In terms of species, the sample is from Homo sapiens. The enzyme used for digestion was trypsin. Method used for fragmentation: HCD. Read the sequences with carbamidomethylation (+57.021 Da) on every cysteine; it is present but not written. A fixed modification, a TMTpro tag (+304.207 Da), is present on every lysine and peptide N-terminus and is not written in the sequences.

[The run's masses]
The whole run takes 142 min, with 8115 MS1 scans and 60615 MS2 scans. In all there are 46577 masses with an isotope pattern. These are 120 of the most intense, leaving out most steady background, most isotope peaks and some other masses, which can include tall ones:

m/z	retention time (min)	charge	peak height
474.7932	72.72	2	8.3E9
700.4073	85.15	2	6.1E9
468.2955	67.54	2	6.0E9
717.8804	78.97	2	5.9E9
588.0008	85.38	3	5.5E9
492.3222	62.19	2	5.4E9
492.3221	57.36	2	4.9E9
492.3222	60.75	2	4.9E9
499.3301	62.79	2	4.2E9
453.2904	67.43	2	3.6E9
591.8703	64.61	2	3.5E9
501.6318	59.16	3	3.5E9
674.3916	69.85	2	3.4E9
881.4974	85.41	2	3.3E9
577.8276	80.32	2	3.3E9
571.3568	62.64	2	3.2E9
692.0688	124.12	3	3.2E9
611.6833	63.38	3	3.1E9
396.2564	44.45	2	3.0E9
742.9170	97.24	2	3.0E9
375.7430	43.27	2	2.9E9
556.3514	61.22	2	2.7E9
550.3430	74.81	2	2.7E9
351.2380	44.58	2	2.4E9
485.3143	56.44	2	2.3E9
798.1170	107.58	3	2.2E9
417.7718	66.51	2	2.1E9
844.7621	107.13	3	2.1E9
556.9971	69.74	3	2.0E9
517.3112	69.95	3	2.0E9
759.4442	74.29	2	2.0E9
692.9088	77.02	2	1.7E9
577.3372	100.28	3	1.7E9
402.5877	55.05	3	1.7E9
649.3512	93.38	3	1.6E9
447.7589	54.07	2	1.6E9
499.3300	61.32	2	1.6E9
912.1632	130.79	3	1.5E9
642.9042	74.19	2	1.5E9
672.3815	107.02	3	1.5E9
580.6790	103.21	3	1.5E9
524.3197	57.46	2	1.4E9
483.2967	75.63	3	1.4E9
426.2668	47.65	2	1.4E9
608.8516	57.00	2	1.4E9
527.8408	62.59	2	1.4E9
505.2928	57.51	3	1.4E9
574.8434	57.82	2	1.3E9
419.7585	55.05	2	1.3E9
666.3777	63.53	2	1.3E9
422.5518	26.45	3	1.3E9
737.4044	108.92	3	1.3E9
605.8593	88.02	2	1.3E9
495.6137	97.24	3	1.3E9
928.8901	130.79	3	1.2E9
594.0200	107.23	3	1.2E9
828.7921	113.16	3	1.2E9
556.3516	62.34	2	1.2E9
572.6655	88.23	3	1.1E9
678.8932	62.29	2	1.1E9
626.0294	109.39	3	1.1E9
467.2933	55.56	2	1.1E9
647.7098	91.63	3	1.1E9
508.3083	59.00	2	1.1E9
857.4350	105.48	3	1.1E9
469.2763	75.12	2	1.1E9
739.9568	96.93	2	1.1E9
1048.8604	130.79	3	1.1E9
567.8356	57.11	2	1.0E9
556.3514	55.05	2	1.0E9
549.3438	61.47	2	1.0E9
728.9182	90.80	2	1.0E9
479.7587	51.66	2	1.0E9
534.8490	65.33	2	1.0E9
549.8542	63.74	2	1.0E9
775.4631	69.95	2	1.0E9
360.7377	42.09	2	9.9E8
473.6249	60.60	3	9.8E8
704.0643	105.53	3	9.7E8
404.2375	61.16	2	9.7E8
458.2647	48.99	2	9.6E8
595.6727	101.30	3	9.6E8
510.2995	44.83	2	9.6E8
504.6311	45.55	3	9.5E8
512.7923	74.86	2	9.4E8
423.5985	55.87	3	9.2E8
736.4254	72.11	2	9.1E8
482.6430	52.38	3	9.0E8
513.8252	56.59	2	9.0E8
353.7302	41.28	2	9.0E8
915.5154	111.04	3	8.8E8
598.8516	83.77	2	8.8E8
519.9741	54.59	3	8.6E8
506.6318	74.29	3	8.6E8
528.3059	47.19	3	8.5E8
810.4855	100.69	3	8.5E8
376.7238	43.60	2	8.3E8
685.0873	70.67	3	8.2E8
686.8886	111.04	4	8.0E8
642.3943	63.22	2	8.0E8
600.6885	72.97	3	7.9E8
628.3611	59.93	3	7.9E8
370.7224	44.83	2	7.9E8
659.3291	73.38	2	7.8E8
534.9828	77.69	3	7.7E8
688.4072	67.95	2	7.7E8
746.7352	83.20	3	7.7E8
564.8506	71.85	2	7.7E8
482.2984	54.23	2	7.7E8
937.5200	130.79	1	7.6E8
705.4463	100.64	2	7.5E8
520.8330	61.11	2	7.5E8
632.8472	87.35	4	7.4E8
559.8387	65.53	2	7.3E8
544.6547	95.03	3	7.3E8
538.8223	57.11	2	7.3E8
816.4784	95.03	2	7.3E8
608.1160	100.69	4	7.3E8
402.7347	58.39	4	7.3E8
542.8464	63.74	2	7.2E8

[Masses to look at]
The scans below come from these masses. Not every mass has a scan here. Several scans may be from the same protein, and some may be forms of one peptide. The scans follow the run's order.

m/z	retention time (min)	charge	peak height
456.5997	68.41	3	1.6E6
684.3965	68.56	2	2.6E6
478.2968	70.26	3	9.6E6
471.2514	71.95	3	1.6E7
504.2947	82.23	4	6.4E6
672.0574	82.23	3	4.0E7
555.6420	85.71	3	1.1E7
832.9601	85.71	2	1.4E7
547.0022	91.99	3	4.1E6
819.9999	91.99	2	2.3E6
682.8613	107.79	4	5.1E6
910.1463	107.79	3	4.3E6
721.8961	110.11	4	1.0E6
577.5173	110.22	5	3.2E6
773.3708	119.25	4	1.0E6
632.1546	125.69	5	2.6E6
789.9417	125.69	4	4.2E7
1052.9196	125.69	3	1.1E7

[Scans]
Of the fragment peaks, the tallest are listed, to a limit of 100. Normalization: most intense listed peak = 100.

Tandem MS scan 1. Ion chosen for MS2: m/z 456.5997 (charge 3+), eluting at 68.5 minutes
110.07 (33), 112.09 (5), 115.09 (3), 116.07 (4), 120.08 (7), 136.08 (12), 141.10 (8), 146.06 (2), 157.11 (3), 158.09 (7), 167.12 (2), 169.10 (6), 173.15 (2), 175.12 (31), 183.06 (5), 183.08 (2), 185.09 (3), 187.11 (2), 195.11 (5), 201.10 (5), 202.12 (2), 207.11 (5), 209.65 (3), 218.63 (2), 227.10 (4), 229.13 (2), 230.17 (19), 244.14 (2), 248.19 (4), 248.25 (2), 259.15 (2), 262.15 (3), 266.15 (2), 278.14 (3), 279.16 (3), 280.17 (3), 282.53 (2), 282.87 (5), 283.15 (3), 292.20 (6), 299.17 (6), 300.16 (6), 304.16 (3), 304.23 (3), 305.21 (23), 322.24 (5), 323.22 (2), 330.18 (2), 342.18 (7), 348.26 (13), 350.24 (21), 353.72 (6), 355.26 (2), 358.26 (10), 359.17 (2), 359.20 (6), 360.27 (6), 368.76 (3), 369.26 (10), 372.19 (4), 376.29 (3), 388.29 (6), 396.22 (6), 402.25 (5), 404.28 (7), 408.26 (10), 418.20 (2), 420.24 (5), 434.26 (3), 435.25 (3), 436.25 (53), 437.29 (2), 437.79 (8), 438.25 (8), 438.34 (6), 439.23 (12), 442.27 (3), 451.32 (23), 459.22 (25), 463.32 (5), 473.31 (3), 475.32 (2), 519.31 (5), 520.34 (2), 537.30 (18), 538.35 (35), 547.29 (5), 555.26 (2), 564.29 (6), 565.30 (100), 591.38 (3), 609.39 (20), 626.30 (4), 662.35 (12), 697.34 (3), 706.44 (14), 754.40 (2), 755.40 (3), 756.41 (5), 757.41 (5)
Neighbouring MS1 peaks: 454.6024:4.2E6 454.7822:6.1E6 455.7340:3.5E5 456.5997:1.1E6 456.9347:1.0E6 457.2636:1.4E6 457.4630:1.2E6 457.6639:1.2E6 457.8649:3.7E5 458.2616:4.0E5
Assigned peaks:
y1	451.32
y2	538.35
y3	609.39
y4	706.44
y4²⁺	353.72
y5²⁺	402.25
b1	436.25
b2	565.30
b3	662.35
y2-H2O	520.34
y3-H2O	591.38
b2-H2O	547.29
a1	408.26
a2	537.30
internal-PPA	266.15
tag ion	305.21
Possible sequences:
* MEPPASK 99%
Protein: Septin-9 (SEPTIN9, Q9UHD8)
Likely co-fragmented peptide: KHALLEADVAAHQDR, charge 5, m/z 457.26; its peaks: y1 175.12, y3 418.20, y4 555.26, y5 626.30, y6 697.34

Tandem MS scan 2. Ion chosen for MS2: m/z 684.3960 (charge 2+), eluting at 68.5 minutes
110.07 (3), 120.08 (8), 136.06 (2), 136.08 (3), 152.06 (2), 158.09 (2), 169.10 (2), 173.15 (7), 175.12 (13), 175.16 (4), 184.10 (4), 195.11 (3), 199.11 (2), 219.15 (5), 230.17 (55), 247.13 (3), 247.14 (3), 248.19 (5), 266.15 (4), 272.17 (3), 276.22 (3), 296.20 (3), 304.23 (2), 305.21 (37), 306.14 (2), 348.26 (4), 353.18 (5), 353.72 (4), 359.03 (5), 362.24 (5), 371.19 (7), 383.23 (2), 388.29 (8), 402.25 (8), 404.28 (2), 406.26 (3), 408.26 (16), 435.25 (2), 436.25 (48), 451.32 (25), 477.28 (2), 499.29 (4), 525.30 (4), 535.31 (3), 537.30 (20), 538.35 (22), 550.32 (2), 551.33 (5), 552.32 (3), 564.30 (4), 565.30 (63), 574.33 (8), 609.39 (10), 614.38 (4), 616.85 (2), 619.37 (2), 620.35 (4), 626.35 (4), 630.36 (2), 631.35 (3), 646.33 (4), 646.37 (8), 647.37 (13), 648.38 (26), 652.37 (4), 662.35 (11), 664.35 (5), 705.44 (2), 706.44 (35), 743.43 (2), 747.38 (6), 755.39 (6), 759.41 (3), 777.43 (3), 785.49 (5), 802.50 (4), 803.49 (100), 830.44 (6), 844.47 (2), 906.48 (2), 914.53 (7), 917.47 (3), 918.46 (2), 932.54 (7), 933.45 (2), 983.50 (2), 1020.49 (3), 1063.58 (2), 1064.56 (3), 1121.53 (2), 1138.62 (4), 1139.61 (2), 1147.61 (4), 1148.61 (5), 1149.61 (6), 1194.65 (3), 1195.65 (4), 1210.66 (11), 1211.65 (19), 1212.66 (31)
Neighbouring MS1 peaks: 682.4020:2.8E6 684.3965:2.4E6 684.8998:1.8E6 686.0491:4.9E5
Same neutral mass as scan 1, in a different charge state and at about the same time. Recurring here: that scan's b2, b3, y1, y2, y3, y4, y4²⁺ and y5²⁺.
Assigned peaks:
y1	451.32
y2	538.35
y3	609.39
y4	706.44
y4²⁺	353.72
y5	803.49
y5²⁺	402.25
y6	932.54
b1	436.25
b2	565.30
b3	662.35
b4	759.41
b5	830.44
b6	917.47
y5-H2O	785.49
y6-H2O	914.53
a1	408.26
a2	537.30
internal-PA	169.10
internal-PP	195.11
internal-PPA	266.15
internal-PPAS	353.18
tag ion	305.21
Possible sequences:
* MEPPASK 99%
Protein: Septin-9 (SEPTIN9, Q9UHD8)

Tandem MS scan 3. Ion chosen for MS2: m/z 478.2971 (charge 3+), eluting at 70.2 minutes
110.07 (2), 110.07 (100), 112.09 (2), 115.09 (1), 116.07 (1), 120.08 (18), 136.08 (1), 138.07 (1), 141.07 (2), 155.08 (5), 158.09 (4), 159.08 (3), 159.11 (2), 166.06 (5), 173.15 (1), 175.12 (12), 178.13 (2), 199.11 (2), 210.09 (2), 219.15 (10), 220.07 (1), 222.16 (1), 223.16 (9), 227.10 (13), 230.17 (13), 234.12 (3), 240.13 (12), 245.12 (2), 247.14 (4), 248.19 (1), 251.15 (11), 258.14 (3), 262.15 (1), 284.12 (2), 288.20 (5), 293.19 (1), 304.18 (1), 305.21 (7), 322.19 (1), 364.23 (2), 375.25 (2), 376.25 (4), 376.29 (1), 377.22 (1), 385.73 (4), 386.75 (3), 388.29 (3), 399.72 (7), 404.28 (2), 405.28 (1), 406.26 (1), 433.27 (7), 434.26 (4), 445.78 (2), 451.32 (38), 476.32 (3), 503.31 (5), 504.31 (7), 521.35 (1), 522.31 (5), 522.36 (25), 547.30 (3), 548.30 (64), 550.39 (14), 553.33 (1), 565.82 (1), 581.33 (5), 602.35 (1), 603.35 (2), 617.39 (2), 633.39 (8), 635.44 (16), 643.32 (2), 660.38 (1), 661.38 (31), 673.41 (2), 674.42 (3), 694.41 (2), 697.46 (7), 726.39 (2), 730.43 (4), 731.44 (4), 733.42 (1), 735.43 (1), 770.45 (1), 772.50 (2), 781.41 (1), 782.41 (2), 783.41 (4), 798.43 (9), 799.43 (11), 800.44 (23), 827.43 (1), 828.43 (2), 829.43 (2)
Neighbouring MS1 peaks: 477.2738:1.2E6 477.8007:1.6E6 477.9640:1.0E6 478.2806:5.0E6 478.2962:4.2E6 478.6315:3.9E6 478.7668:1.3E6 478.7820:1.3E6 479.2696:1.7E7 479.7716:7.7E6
Assigned peaks:
y1	451.32
y2	522.36
y3	635.44
y4	772.50
y4²⁺	386.75
b1	433.27
b2	548.30
b3	661.38
b4²⁺	399.72
a1	405.28
a3	633.39
internal-IH-CO	223.16
internal-IH	251.15
internal-HLA	322.19
internal-IHL	364.23
imm H	110.07
tag ion	305.21
Possible sequences:
* QDIHLAK 99%
Protein: Protein sel-1 homolog 1 (SEL1L, Q9UBV2)

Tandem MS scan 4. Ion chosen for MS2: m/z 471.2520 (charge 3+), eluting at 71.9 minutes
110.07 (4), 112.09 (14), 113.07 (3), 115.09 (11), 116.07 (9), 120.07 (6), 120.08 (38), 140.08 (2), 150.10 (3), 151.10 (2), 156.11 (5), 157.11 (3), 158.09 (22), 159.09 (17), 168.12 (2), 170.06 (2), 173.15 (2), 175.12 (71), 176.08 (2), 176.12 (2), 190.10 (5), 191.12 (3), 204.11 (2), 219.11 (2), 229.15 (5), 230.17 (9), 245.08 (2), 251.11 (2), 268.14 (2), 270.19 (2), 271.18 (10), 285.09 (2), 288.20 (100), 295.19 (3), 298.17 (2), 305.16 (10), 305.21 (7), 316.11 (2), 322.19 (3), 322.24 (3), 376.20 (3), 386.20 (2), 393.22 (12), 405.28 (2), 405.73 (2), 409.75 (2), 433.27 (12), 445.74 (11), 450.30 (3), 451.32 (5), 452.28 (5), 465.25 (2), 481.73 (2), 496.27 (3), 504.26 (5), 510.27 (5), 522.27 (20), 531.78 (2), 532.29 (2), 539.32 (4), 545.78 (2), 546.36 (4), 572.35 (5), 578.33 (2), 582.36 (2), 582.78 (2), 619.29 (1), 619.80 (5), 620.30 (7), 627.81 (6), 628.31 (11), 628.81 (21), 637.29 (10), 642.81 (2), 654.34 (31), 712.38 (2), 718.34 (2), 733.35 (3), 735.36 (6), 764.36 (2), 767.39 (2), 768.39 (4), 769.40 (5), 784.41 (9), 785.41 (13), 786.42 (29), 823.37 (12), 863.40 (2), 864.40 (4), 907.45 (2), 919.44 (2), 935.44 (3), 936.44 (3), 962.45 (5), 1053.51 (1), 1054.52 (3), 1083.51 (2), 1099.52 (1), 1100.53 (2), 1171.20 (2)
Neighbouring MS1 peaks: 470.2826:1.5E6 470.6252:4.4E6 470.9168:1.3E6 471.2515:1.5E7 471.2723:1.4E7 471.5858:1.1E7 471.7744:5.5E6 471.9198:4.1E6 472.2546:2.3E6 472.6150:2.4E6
Assigned peaks:
y1	175.12
y2	322.19
y3	393.22
y4	522.27
y5	637.29
y6	823.37
b1	433.27
b2²⁺	295.19
b4²⁺	445.74
b5²⁺	510.27
b6²⁺	545.78
y1-H2O	157.11
y1-NH3	158.09
y2-NH3	305.16
y3-NH3	376.20
y4-H2O	504.26
y7-NH3	962.45
y7-NH3²⁺	481.73
b2-NH3	572.35
a1	405.28
precursor-H2O³⁺	465.25
internal-DEA	316.11
imm R-NH3	112.09
imm F	120.08
imm W	159.09
tag ion	305.21
Possible sequences:
* QRWDEAFR 99%
Protein: DNA repair nuclease/redox regulator APEX1 (APEX1, P27695)

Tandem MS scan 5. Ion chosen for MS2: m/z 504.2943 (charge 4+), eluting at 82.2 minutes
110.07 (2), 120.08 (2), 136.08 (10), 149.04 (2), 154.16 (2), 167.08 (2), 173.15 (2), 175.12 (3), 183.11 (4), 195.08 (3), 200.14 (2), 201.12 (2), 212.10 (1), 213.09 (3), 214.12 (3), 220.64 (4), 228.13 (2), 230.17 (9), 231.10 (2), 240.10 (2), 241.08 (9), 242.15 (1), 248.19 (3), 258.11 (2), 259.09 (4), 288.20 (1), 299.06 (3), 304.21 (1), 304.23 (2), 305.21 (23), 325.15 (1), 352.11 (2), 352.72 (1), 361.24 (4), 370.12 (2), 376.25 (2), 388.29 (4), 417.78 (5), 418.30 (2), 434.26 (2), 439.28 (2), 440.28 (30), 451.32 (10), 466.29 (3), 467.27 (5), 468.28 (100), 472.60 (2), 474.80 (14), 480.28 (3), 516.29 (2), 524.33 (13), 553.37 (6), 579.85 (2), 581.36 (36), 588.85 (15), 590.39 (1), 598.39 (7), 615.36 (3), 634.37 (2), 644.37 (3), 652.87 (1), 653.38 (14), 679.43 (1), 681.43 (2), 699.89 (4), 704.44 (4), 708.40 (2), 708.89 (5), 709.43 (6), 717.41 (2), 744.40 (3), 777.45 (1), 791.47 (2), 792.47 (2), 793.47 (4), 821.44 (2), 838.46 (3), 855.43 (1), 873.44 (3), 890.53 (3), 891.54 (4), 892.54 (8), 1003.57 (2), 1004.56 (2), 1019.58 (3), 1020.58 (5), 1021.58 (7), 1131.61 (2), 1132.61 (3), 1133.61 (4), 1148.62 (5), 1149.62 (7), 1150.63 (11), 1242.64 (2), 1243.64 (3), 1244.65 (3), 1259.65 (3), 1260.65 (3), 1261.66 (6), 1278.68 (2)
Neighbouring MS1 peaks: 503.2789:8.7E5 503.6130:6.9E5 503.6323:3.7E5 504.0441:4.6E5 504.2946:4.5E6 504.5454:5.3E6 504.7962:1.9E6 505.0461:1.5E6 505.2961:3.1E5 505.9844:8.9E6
Assigned peaks:
y1	451.32
y2²⁺	304.21
y3²⁺	361.24
y4²⁺	417.78
y5²⁺	474.80
y6²⁺	524.33
y7²⁺	588.85
y8²⁺	653.38
y9²⁺	717.41
b1	468.28
b2	581.36
b4	838.46
y2-NH3	590.39
y3-NH3	704.44
y3-NH3²⁺	352.72
y5-NH3²⁺	466.29
y7-H2O²⁺	579.85
y8-H2O²⁺	644.37
y9-H2O²⁺	708.40
y9-NH3²⁺	708.89
b4-NH3	821.44
a1	440.28
a2	553.37
a3	681.43
internal-NI-CO	200.14
internal-VN	214.12
internal-NI	228.13
internal-EE-CO	231.10
internal-QE-H2O	240.10
internal-EE-H2O	241.08
internal-LQ	242.15
internal-QE	258.11
internal-EE	259.09
imm Y	136.08
tag ion	305.21
Possible sequences:
* YLQEEVNINRK 99%
Protein: Septin-9 (SEPTIN9, Q9UHD8)

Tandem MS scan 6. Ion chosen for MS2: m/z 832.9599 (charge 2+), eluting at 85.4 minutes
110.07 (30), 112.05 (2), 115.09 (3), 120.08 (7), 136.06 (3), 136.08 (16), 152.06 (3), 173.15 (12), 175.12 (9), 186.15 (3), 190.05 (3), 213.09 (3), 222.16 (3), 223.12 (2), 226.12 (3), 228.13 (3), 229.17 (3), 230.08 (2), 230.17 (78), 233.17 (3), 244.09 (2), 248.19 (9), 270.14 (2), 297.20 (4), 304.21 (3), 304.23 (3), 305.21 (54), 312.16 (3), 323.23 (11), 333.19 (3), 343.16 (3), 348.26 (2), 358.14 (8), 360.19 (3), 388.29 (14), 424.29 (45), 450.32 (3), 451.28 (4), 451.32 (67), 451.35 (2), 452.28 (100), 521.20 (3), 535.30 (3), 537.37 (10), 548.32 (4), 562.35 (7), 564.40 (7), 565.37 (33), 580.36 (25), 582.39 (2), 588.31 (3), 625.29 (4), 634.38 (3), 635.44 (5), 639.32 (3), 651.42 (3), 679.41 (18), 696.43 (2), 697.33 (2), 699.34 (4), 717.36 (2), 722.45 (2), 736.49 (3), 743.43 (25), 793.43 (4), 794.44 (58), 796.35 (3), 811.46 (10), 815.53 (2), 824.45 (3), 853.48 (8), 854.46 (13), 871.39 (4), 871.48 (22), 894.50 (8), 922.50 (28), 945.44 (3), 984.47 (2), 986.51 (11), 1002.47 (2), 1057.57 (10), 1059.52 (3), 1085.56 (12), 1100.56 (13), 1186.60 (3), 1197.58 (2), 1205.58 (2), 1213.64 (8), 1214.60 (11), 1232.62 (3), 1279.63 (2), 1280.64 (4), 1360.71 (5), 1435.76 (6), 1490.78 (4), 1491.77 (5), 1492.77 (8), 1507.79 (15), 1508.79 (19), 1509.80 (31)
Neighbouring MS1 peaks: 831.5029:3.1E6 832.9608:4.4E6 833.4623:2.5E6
Assigned peaks:
y1	451.32
y2	580.36
y3	743.43
y4	871.48
y5	986.51
y6	1100.56
y7	1213.64
b1	452.28
b2	565.37
b3	679.41
b4	794.44
b5	922.50
b6	1085.56
b7	1214.60
y2-H2O	562.35
y4-H2O	853.48
y4-NH3	854.46
b7-NH3	1197.58
a1	424.29
a2	537.37
a3	651.42
a5	894.50
a6	1057.57
a7	1186.60
precursor-NH3²⁺	824.45
internal-IN	228.13
internal-ND	230.08
internal-DQ	244.09
internal-IND	343.16
internal-NDQ	358.14
internal-NDQY	521.20
imm F	120.08
imm Y	136.08
tag ion	305.21
Possible sequences:
* FINDQYEK 99%
Protein: Septin-9 (SEPTIN9, Q9UHD8)

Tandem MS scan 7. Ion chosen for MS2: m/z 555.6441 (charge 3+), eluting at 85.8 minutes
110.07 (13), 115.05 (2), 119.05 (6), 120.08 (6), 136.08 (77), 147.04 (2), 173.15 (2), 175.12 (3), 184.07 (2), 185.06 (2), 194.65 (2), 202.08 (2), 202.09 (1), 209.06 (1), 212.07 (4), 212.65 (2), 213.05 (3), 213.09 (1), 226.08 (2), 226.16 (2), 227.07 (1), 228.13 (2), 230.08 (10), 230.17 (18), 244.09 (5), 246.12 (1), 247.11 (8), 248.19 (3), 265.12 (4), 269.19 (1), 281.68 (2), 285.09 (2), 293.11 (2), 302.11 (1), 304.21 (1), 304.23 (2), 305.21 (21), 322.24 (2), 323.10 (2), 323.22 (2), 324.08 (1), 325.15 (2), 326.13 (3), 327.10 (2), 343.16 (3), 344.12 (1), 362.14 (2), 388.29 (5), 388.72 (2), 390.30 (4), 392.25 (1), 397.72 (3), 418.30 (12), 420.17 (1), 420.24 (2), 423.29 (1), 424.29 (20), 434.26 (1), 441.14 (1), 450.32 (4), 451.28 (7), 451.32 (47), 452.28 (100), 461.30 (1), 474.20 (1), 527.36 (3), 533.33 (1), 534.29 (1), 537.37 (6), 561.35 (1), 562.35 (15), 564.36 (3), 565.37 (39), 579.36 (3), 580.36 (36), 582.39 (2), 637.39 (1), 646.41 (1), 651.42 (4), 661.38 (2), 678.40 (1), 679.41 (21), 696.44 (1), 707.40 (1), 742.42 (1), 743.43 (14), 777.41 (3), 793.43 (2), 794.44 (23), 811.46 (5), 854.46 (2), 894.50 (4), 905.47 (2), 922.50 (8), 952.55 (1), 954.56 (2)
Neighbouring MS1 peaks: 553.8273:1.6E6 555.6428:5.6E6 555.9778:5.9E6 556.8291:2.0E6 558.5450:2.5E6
Same neutral mass as scan 6, at another charge and at about the same time. Shared peaks include scan 6's b1, b2, b3, b4, b5, y1, y2 and y3.
Assigned peaks:
y1	451.32
y1²⁺	226.16
y2	580.36
y3	743.43
b1	452.28
b2	565.37
b3	679.41
b4	794.44
b5	922.50
y2-H2O	562.35
y2-H2O²⁺	281.68
y4-NH3	854.46
b4-NH3	777.41
b5-NH3	905.47
a1	424.29
a2	537.37
a3	651.42
a5	894.50
internal-ND-CO	202.08
internal-IN	228.13
internal-ND	230.08
internal-DQ	244.09
internal-YE-CO	265.12
internal-YE	293.11
internal-IND	343.16
imm F	120.08
imm Y	136.08
tag ion	305.21
Possible sequences:
* FINDQYEK 99%
Protein: Septin-9 (SEPTIN9, Q9UHD8)

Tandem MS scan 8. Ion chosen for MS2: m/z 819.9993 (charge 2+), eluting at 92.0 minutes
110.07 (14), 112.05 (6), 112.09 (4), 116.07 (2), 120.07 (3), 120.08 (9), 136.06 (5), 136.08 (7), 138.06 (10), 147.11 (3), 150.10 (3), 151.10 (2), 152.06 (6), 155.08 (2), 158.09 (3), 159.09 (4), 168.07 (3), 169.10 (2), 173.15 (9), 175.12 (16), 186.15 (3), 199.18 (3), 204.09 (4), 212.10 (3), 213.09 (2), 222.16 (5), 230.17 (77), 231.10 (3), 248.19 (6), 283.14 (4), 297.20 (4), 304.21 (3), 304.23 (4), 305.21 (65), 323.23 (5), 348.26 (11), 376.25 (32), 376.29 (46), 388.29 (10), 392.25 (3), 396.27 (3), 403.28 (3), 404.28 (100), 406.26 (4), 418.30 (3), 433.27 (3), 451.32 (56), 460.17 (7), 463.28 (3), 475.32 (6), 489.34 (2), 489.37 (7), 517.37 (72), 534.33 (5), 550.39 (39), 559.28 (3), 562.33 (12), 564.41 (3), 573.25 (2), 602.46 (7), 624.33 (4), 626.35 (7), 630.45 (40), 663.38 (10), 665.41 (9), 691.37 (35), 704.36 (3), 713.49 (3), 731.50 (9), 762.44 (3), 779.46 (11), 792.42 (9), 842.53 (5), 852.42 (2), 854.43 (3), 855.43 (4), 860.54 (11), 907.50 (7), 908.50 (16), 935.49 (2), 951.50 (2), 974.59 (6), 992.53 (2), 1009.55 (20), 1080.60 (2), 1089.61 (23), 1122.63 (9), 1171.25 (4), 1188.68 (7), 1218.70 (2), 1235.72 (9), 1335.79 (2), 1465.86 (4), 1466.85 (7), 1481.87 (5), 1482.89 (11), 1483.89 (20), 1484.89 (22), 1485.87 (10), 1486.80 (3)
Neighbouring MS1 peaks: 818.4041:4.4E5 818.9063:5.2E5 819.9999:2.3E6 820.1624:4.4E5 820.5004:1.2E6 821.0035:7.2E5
Assigned peaks:
y1	451.32
y2	550.39
y3	665.41
y4	779.46
y5	908.50
y6	1009.55
y7	1122.63
y8	1235.72
b1	404.28
b2	517.37
b3	630.45
b4	731.50
b5	860.54
b6	974.59
b7	1089.61
b8	1188.68
y4-NH3	762.44
y6-NH3	992.53
y8-NH3	1218.70
b4-H2O	713.49
b5-H2O	842.53
a1	376.29
a2	489.37
a3	602.46
internal-TE-H2O	213.09
internal-TE	231.10
internal-TEND	460.17
tag ion	305.21
Possible sequences:
* VLITENDVK 99%
Protein: ATPase WRNIP1 (WRNIP1, Q96S55)

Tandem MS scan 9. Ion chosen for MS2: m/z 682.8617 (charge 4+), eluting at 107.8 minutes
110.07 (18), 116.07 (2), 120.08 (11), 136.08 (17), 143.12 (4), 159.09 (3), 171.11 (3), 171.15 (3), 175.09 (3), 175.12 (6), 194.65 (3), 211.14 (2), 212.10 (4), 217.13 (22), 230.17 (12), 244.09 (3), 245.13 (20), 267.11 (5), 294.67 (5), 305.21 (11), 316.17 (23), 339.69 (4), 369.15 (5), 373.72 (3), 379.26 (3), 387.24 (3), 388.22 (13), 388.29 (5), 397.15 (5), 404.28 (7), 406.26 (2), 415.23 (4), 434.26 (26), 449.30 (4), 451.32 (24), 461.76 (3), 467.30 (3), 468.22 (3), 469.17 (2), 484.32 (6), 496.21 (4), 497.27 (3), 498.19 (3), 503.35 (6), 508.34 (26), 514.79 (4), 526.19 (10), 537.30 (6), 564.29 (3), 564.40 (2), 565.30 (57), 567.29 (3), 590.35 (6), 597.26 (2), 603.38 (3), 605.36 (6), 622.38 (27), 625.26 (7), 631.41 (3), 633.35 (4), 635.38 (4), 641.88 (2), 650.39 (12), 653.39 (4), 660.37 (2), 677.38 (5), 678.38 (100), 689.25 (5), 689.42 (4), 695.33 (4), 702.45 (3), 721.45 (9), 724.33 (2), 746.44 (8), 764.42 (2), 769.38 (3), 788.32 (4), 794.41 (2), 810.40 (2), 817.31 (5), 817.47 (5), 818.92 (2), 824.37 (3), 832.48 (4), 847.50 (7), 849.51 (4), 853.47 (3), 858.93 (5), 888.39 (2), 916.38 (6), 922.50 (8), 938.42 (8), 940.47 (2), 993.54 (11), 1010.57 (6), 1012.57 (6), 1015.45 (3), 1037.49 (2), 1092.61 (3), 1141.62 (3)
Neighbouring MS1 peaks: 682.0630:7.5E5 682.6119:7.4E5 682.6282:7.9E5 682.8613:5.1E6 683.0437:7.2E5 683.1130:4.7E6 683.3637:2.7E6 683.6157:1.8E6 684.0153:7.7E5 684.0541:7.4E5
Assigned peaks:
y1	451.32
y2	508.34
y3	622.38
y4	721.45
y5	849.51
y6	1012.57
y7	1141.62
y11²⁺	769.38
y12²⁺	818.92
b1	434.26
b2	565.30
b3	678.38
b5	922.50
b6	993.54
b7	1092.61
b12²⁺	794.41
b13²⁺	858.93
b14²⁺	940.47
y3-NH3	605.36
y5-NH3	832.48
y12-NH3²⁺	810.40
b3-H2O	660.37
a1	406.26
a2	537.30
a3	650.39
internal-AV-CO	143.12
internal-AV	171.11
internal-IP	211.14
internal-PF-CO	217.13
internal-PF	245.13
internal-HE	267.11
internal-PFA	316.17
internal-GSDH	397.15
internal-PFAV	415.23
internal-SDHE	469.17
imm H	110.07
imm F	120.08
imm Y	136.08
tag ion	305.21
Possible sequences:
* EMIPFAVVGSDHEYQVNGK 99%
Protein: Septin-9 (SEPTIN9, Q9UHD8)

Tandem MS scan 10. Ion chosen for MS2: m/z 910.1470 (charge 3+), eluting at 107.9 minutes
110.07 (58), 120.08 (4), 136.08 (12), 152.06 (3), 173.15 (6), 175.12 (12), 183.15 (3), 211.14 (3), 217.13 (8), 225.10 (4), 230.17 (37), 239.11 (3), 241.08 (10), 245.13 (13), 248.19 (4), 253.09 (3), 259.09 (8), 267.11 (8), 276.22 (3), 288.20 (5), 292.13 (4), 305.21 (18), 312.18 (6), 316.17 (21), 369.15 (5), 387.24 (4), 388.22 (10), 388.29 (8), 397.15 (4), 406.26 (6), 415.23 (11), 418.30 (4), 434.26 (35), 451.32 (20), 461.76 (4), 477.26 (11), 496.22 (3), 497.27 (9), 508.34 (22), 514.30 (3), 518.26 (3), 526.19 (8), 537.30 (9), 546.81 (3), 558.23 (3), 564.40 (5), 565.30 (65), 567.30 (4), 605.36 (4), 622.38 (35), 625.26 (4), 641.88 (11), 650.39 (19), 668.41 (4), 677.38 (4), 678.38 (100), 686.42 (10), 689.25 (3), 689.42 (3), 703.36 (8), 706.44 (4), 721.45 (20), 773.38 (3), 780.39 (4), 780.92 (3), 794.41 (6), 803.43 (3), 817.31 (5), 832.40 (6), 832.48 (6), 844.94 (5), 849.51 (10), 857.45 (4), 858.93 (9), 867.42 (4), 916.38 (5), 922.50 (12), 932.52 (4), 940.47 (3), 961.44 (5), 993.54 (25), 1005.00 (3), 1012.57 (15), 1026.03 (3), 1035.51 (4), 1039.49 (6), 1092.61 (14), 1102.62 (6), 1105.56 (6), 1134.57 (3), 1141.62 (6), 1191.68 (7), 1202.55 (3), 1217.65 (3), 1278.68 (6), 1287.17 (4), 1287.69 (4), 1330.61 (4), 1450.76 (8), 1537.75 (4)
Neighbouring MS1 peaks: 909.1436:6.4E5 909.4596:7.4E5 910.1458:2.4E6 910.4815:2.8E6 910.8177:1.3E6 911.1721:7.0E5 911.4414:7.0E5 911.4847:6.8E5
The same neutral mass as scan 9, at another charge and at about the same time. Shared peaks include that scan's b14²⁺, y1, y2, y3, y4, y5, y6 and y7.
Assigned peaks:
y1	451.32
y2	508.34
y3	622.38
y4	721.45
y5	849.51
y6	1012.57
y7	1141.62
y8	1278.68
y11	1537.75
y16²⁺	1026.03
b1	434.26
b2	565.30
b3	678.38
b5	922.50
b6	993.54
b7	1092.61
b8	1191.68
b11	1450.76
b12²⁺	794.41
b13²⁺	858.93
b14²⁺	940.47
y3-NH3	605.36
y5-NH3	832.48
a1	406.26
a2	537.30
a3	650.39
internal-IP-CO	183.15
internal-IP	211.14
internal-PF-CO	217.13
internal-DH-CO	225.10
internal-HE-CO	239.11
internal-PF	245.13
internal-DH	253.09
internal-HE	267.11
internal-YQ	292.13
internal-PFA	316.17
internal-GSDH	397.15
internal-PFAV	415.23
internal-PFAVV	514.30
internal-HEYQ	558.23
imm H	110.07
imm F	120.08
imm Y	136.08
tag ion	305.21
Possible sequences:
* EMIPFAVVGSDHEYQVNGK 99%
Protein: Septin-9 (SEPTIN9, Q9UHD8)

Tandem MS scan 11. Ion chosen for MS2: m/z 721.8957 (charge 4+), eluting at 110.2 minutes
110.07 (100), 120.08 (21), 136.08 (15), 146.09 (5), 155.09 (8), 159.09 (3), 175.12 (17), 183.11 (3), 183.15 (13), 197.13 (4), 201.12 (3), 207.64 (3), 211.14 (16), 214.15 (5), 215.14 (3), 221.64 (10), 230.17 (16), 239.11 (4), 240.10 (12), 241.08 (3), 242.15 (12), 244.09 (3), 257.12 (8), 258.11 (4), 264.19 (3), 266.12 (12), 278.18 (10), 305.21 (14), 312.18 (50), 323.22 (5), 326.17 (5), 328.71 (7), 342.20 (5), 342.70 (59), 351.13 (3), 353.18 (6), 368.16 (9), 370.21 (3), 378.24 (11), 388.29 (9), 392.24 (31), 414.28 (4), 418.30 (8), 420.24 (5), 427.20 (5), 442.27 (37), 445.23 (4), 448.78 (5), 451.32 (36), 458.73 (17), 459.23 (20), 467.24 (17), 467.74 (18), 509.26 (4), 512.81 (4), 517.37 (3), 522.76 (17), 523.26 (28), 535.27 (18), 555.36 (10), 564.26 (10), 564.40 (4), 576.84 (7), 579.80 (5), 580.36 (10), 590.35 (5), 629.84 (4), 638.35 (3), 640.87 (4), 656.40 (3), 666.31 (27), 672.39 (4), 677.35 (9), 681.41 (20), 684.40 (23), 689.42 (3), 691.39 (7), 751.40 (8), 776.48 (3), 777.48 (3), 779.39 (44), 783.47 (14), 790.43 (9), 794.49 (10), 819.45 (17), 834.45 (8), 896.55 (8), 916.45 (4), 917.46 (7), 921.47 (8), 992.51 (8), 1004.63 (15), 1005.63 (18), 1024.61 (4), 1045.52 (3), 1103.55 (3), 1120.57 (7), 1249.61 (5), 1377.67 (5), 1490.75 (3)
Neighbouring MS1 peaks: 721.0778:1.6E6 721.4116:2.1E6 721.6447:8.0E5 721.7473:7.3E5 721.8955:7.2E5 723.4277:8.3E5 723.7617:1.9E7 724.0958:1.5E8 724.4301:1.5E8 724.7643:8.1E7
Assigned peaks:
y1	175.12
y2	312.18
y3	427.20
y4	564.26
y5	677.35
y6	790.43
y7	921.47
y8	992.51
y9	1120.57
y10	1249.61
y11	1377.67
y12	1490.75
b1	442.27
b1²⁺	221.64
b2	555.36
b2²⁺	278.18
b3	684.40
b3²⁺	342.70
b4	783.47
b4²⁺	392.24
b5	896.55
b5²⁺	448.78
b6	1024.61
b6²⁺	512.81
b7²⁺	576.84
b8²⁺	640.87
y9-NH3	1103.55
a1	414.28
a3	656.40
internal-LQ-CO	214.15
internal-QE-H2O	240.10
internal-LQ	242.15
internal-QQ	257.12
internal-QE	258.11
internal-LEV	342.20
internal-LQQ	370.21
imm H	110.07
tag ion	305.21
Possible sequences:
* HLEVLQQQLLQEQAMLLHDHR selected as M+1 99%
Protein: Isoform 2 of Mitogen-activated protein kinase kinase kinase kinase 4 (MAP4K4, O95819-2) (or a close relative)

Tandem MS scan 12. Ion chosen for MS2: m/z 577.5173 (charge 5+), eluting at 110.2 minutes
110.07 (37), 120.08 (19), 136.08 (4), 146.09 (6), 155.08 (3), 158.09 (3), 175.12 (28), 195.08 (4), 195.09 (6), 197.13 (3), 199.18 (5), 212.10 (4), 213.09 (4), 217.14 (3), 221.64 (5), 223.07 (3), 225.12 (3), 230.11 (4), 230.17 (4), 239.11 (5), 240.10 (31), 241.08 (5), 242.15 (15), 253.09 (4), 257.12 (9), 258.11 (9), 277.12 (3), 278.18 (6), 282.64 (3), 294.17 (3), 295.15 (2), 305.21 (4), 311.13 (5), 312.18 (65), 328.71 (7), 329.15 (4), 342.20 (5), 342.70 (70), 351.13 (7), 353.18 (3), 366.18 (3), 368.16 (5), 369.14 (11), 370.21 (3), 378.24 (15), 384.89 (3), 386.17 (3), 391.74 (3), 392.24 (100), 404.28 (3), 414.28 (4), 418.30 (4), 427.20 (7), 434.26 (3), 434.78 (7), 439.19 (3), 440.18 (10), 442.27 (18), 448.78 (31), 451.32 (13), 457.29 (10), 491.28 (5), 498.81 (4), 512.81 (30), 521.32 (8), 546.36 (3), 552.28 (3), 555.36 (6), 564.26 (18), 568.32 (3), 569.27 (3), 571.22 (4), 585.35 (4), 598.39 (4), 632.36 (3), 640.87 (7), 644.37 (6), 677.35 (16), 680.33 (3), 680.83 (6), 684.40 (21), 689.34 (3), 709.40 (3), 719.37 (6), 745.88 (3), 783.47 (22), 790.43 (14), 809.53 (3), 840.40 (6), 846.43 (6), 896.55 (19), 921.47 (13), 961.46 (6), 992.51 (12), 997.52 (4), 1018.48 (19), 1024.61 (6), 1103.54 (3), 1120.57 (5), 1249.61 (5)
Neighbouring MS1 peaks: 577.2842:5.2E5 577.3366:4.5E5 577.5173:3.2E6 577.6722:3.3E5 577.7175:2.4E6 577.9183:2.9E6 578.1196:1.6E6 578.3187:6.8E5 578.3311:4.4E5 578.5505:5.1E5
Assigned peaks:
y1	175.12
y2	312.18
y3	427.20
y4	564.26
y4²⁺	282.64
y5	677.35
y6	790.43
y7	921.47
y8	992.51
y9	1120.57
y10	1249.61
y11²⁺	689.34
y12²⁺	745.88
b1	442.27
b1²⁺	221.64
b2	555.36
b2²⁺	278.18
b3	684.40
b3²⁺	342.70
b4	783.47
b4²⁺	392.24
b5	896.55
b5²⁺	448.78
b6	1024.61
b6²⁺	512.81
b8²⁺	640.87
y1-NH3	158.09
y2-H2O	294.17
y2-NH3	295.15
y9-NH3	1103.54
y9-NH3²⁺	552.28
y11-H2O²⁺	680.33
y11-NH3²⁺	680.83
b7-NH3²⁺	568.32
b8-NH3²⁺	632.36
a1	414.28
internal-QE-CO	230.11
internal-QE-H2O	240.10
internal-LQ	242.15
internal-HD	253.09
internal-QQ	257.12
internal-QE	258.11
internal-EQA-H2O	311.13
internal-EQA	329.15
internal-LEV	342.20
internal-LHD	366.18
internal-QEQ-H2O	368.16
internal-LQQ	370.21
internal-QEQ	386.17
imm H	110.07
tag ion	305.21
Possible sequences:
* HLEVLQQQLLQEQAMLLHDHR 99%
Protein: Isoform 2 of Mitogen-activated protein kinase kinase kinase kinase 4 (MAP4K4, O95819-2) (or a close relative)

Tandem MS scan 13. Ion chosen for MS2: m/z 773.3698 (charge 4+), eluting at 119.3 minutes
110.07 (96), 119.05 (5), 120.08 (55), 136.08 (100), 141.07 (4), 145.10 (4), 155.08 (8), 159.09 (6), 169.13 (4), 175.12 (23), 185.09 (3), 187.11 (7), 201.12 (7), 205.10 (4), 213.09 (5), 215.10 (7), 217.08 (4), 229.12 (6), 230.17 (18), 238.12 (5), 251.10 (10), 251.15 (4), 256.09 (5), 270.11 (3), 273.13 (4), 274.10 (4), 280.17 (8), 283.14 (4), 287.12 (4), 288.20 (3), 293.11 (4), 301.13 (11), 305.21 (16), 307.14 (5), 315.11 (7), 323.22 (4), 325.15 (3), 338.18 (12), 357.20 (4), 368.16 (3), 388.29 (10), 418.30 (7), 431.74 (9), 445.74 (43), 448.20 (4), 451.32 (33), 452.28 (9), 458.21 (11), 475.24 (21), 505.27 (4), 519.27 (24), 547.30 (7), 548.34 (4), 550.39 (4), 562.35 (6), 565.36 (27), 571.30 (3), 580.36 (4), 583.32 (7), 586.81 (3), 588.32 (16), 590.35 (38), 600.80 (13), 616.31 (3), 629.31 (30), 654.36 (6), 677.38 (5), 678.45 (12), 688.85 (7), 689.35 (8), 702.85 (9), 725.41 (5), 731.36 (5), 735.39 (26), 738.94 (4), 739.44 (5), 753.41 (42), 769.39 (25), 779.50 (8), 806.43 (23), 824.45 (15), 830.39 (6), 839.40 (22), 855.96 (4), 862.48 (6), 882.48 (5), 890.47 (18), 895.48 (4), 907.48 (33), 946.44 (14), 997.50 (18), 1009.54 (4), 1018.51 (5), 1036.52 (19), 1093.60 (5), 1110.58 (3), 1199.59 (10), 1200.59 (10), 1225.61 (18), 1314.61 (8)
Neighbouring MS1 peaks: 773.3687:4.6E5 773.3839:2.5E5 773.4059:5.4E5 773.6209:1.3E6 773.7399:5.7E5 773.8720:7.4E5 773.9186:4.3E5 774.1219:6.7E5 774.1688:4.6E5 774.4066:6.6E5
Assigned peaks:
y1	175.12
y2	338.18
y3	475.24
y3²⁺	238.12
y4	588.32
y5	735.39
y6	806.43
y7	907.48
y8	1036.52
y9	1199.59
y10	1314.61
b1	418.30
b3	590.35
b4	753.41
b5	890.47
b5²⁺	445.74
b6²⁺	519.27
b7	1200.59
b7²⁺	600.80
b8²⁺	629.31
b9²⁺	702.85
b10²⁺	731.36
b12²⁺	839.40
b14²⁺	946.44
y3-NH3	458.21
y4-NH3	571.30
y8-H2O	1018.51
b12-H2O²⁺	830.39
a3	562.35
a4	725.41
a5	862.48
internal-DV-CO	187.11
internal-GF	205.10
internal-DV	215.10
internal-TD	217.08
internal-IH	251.15
internal-GTD-H2O	256.09
internal-YH-CO	273.13
internal-GTD	274.10
internal-YE	293.11
internal-YH	301.13
internal-FYG	368.16
internal-YHF	448.20
imm H	110.07
imm F	120.08
imm Y	136.08
tag ion	305.21
Possible sequences:
* LGDYHFYGFGTDVDYETAFIHYR 99%
Protein: Protein sel-1 homolog 1 (SEL1L, Q9UBV2)
Likely co-fragmented peptide: FMADIDLDPGCTLNK, charge 3, m/z 773.41; its peaks: y1 451.32, y2 565.36, b2 583.32, b3 654.36, y3 678.45, b4 769.39, y4 779.50, b5 882.48, b6 997.50, y7 1093.60, b7 1110.58, b8 1225.61

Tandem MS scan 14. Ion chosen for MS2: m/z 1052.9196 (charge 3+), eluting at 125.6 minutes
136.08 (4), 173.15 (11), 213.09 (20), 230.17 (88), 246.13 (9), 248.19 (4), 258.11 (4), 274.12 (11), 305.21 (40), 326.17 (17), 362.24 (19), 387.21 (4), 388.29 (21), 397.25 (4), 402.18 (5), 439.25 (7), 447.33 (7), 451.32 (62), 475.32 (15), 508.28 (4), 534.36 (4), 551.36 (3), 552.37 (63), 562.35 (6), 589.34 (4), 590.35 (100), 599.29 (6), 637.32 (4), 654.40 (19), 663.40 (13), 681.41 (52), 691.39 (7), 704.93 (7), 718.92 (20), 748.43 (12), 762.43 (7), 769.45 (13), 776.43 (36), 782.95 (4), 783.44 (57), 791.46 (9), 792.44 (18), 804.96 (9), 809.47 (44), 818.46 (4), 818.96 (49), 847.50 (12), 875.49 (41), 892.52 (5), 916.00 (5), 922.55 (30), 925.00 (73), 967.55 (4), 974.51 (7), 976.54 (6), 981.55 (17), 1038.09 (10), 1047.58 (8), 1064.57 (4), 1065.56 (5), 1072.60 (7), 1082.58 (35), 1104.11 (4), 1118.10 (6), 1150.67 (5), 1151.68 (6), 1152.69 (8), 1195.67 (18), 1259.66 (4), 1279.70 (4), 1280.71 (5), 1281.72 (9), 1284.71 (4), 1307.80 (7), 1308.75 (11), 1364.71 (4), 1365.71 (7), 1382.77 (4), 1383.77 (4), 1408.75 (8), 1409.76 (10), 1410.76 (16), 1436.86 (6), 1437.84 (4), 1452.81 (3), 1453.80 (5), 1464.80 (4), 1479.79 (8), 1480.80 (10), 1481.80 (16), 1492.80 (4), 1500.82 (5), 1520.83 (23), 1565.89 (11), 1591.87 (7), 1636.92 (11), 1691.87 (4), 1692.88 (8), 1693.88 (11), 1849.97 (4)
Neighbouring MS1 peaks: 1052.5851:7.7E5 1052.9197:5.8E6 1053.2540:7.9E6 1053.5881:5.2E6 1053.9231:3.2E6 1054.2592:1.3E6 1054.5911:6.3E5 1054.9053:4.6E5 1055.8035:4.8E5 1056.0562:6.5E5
Assigned peaks:
y1	451.32
y2	552.37
y3	681.41
y4	809.47
y5	922.55
y6	1082.58
y7	1195.67
y8	1308.75
y10	1520.83
y11	1591.87
b1	362.24
b2	475.32
b3	590.35
b4	776.43
b5	875.49
b6	1307.80
b6²⁺	654.40
b7²⁺	718.92
b8	1565.89
b8²⁺	783.44
b9	1636.92
b9²⁺	818.96
b11²⁺	925.00
b12²⁺	981.55
b13²⁺	1038.09
b14²⁺	1118.10
y2-H2O	534.36
y3-H2O	663.40
y4-H2O	791.46
y4-NH3	792.44
y6-H2O	1064.57
y6-NH3	1065.56
b11-H2O²⁺	916.00
a2	447.33
a3	562.35
a4	748.43
a5	847.50
internal-PD	213.09
internal-LC-CO	246.13
internal-QE	258.11
internal-LC	274.12
internal-PDI	326.17
internal-ILC	387.21
internal-CLQ	402.18
internal-PDIL	439.25
internal-PDILC	599.29
internal-KEE	691.39
internal-KEEA	762.43
tag ion	305.21
Possible sequences:
* GLDWVKEEAPDILCLQETK 99%
Protein: DNA repair nuclease/redox regulator APEX1 (APEX1, P27695)

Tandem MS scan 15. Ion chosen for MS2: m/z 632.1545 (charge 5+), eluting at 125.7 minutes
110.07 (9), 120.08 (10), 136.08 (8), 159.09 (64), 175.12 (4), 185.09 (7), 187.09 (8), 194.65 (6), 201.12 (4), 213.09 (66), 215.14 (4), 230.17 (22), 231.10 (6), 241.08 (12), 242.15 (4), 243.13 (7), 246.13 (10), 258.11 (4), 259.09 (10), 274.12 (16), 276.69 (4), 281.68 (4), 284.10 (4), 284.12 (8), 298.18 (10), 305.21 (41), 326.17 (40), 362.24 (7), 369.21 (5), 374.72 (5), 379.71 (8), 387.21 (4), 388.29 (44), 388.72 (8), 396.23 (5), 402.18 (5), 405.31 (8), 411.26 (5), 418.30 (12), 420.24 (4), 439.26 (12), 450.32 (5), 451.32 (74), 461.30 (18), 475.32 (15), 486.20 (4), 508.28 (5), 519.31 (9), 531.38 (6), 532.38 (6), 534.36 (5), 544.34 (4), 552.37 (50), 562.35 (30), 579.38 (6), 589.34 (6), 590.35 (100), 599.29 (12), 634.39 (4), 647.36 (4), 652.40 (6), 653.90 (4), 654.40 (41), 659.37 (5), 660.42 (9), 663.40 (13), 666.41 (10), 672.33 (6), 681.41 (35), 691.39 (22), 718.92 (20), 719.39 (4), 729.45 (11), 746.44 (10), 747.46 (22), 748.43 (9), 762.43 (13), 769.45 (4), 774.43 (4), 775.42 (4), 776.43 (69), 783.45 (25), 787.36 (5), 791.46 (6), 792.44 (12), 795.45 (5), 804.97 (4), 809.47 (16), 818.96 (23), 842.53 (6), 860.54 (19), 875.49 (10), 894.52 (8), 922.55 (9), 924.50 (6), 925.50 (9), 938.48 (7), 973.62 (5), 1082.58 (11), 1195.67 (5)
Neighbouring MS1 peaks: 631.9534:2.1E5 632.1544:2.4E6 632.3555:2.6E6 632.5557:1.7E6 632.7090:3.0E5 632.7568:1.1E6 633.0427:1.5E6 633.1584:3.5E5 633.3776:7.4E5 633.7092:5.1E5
Same neutral mass as scan 14, at another charge and at about the same time. Recurring here: that scan's b9²⁺, y1, y2, y3, y4, y5, y6 and y7.
Assigned peaks:
y1	451.32
y2	552.37
y2²⁺	276.69
y3	681.41
y4	809.47
y5	922.55
y6	1082.58
y7	1195.67
b1	362.24
b2	475.32
b3	590.35
b4	776.43
b5	875.49
b6²⁺	654.40
b7²⁺	718.92
b8²⁺	783.45
b9²⁺	818.96
y2-H2O	534.36
y3-H2O	663.40
y4-H2O	791.46
y4-NH3	792.44
y4-H2O²⁺	396.23
a3	562.35
a4	748.43
internal-PD-CO	185.09
internal-PD	213.09
internal-ET	231.10
internal-EE-H2O	241.08
internal-LQ	242.15
internal-LC-CO	246.13
internal-QE	258.11
internal-EE	259.09
internal-LC	274.12
internal-APD	284.12
internal-PDI	326.17
internal-ILC	387.21
internal-CLQ	402.18
internal-PDIL	439.26
internal-VK	532.38
internal-PDILC	599.29
internal-KEE	691.39
internal-KEEA	762.43
imm W	159.09
tag ion	305.21
Possible sequences:
* GLDWVKEEAPDILCLQETK 99%
Protein: DNA repair nuclease/redox regulator APEX1 (APEX1, P27695)

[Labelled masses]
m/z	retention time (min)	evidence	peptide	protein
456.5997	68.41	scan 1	MEPPASK	SEPTIN9
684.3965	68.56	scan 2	MEPPASK	SEPTIN9
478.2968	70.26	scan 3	QDIHLAK	SEL1L
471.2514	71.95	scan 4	QRWDEAFR	APEX1
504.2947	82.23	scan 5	YLQEEVNINRK	SEPTIN9
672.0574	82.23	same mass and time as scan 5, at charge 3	YLQEEVNINRK	SEPTIN9
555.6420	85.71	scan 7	FINDQYEK	SEPTIN9
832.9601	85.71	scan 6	FINDQYEK	SEPTIN9
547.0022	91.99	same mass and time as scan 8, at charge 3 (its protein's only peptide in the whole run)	VLITENDVK	WRNIP1 (rests on one peptide)
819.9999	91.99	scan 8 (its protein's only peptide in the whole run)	VLITENDVK	WRNIP1 (rests on one peptide)
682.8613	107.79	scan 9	EMIPFAVVGSDHEYQVNGK	SEPTIN9
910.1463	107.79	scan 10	EMIPFAVVGSDHEYQVNGK	SEPTIN9
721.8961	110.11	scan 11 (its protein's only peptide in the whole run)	HLEVLQQQLLQEQAMLLHDHR selected as M+1	MAP4K4 (or a close relative) (rests on one peptide)
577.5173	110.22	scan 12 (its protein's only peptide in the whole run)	HLEVLQQQLLQEQAMLLHDHR	MAP4K4 (or a close relative) (rests on one peptide)
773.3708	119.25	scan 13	LGDYHFYGFGTDVDYETAFIHYR	SEL1L
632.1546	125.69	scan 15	GLDWVKEEAPDILCLQETK	APEX1
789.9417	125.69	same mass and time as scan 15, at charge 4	GLDWVKEEAPDILCLQETK	APEX1
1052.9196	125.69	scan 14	GLDWVKEEAPDILCLQETK	APEX1

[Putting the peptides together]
- Scans 1, 2, 5, 6, 7, 9 and 10: 4 peptides of Septin-9 (SEPTIN9, Q9UHD8). These scans cover residues 165-171, 382-400 and 493-511 of its 586 residues.
- Scans 3 and 13: 2 peptides of Protein sel-1 homolog 1 (SEL1L, Q9UBV2). These scans cover residues 633-655 and 682-688 of its 794 residues.
- Scans 4, 14 and 15: 2 peptides of DNA repair nuclease/redox regulator APEX1 (APEX1, P27695). These scans cover residues 80-98 and 186-193 of its 318 residues.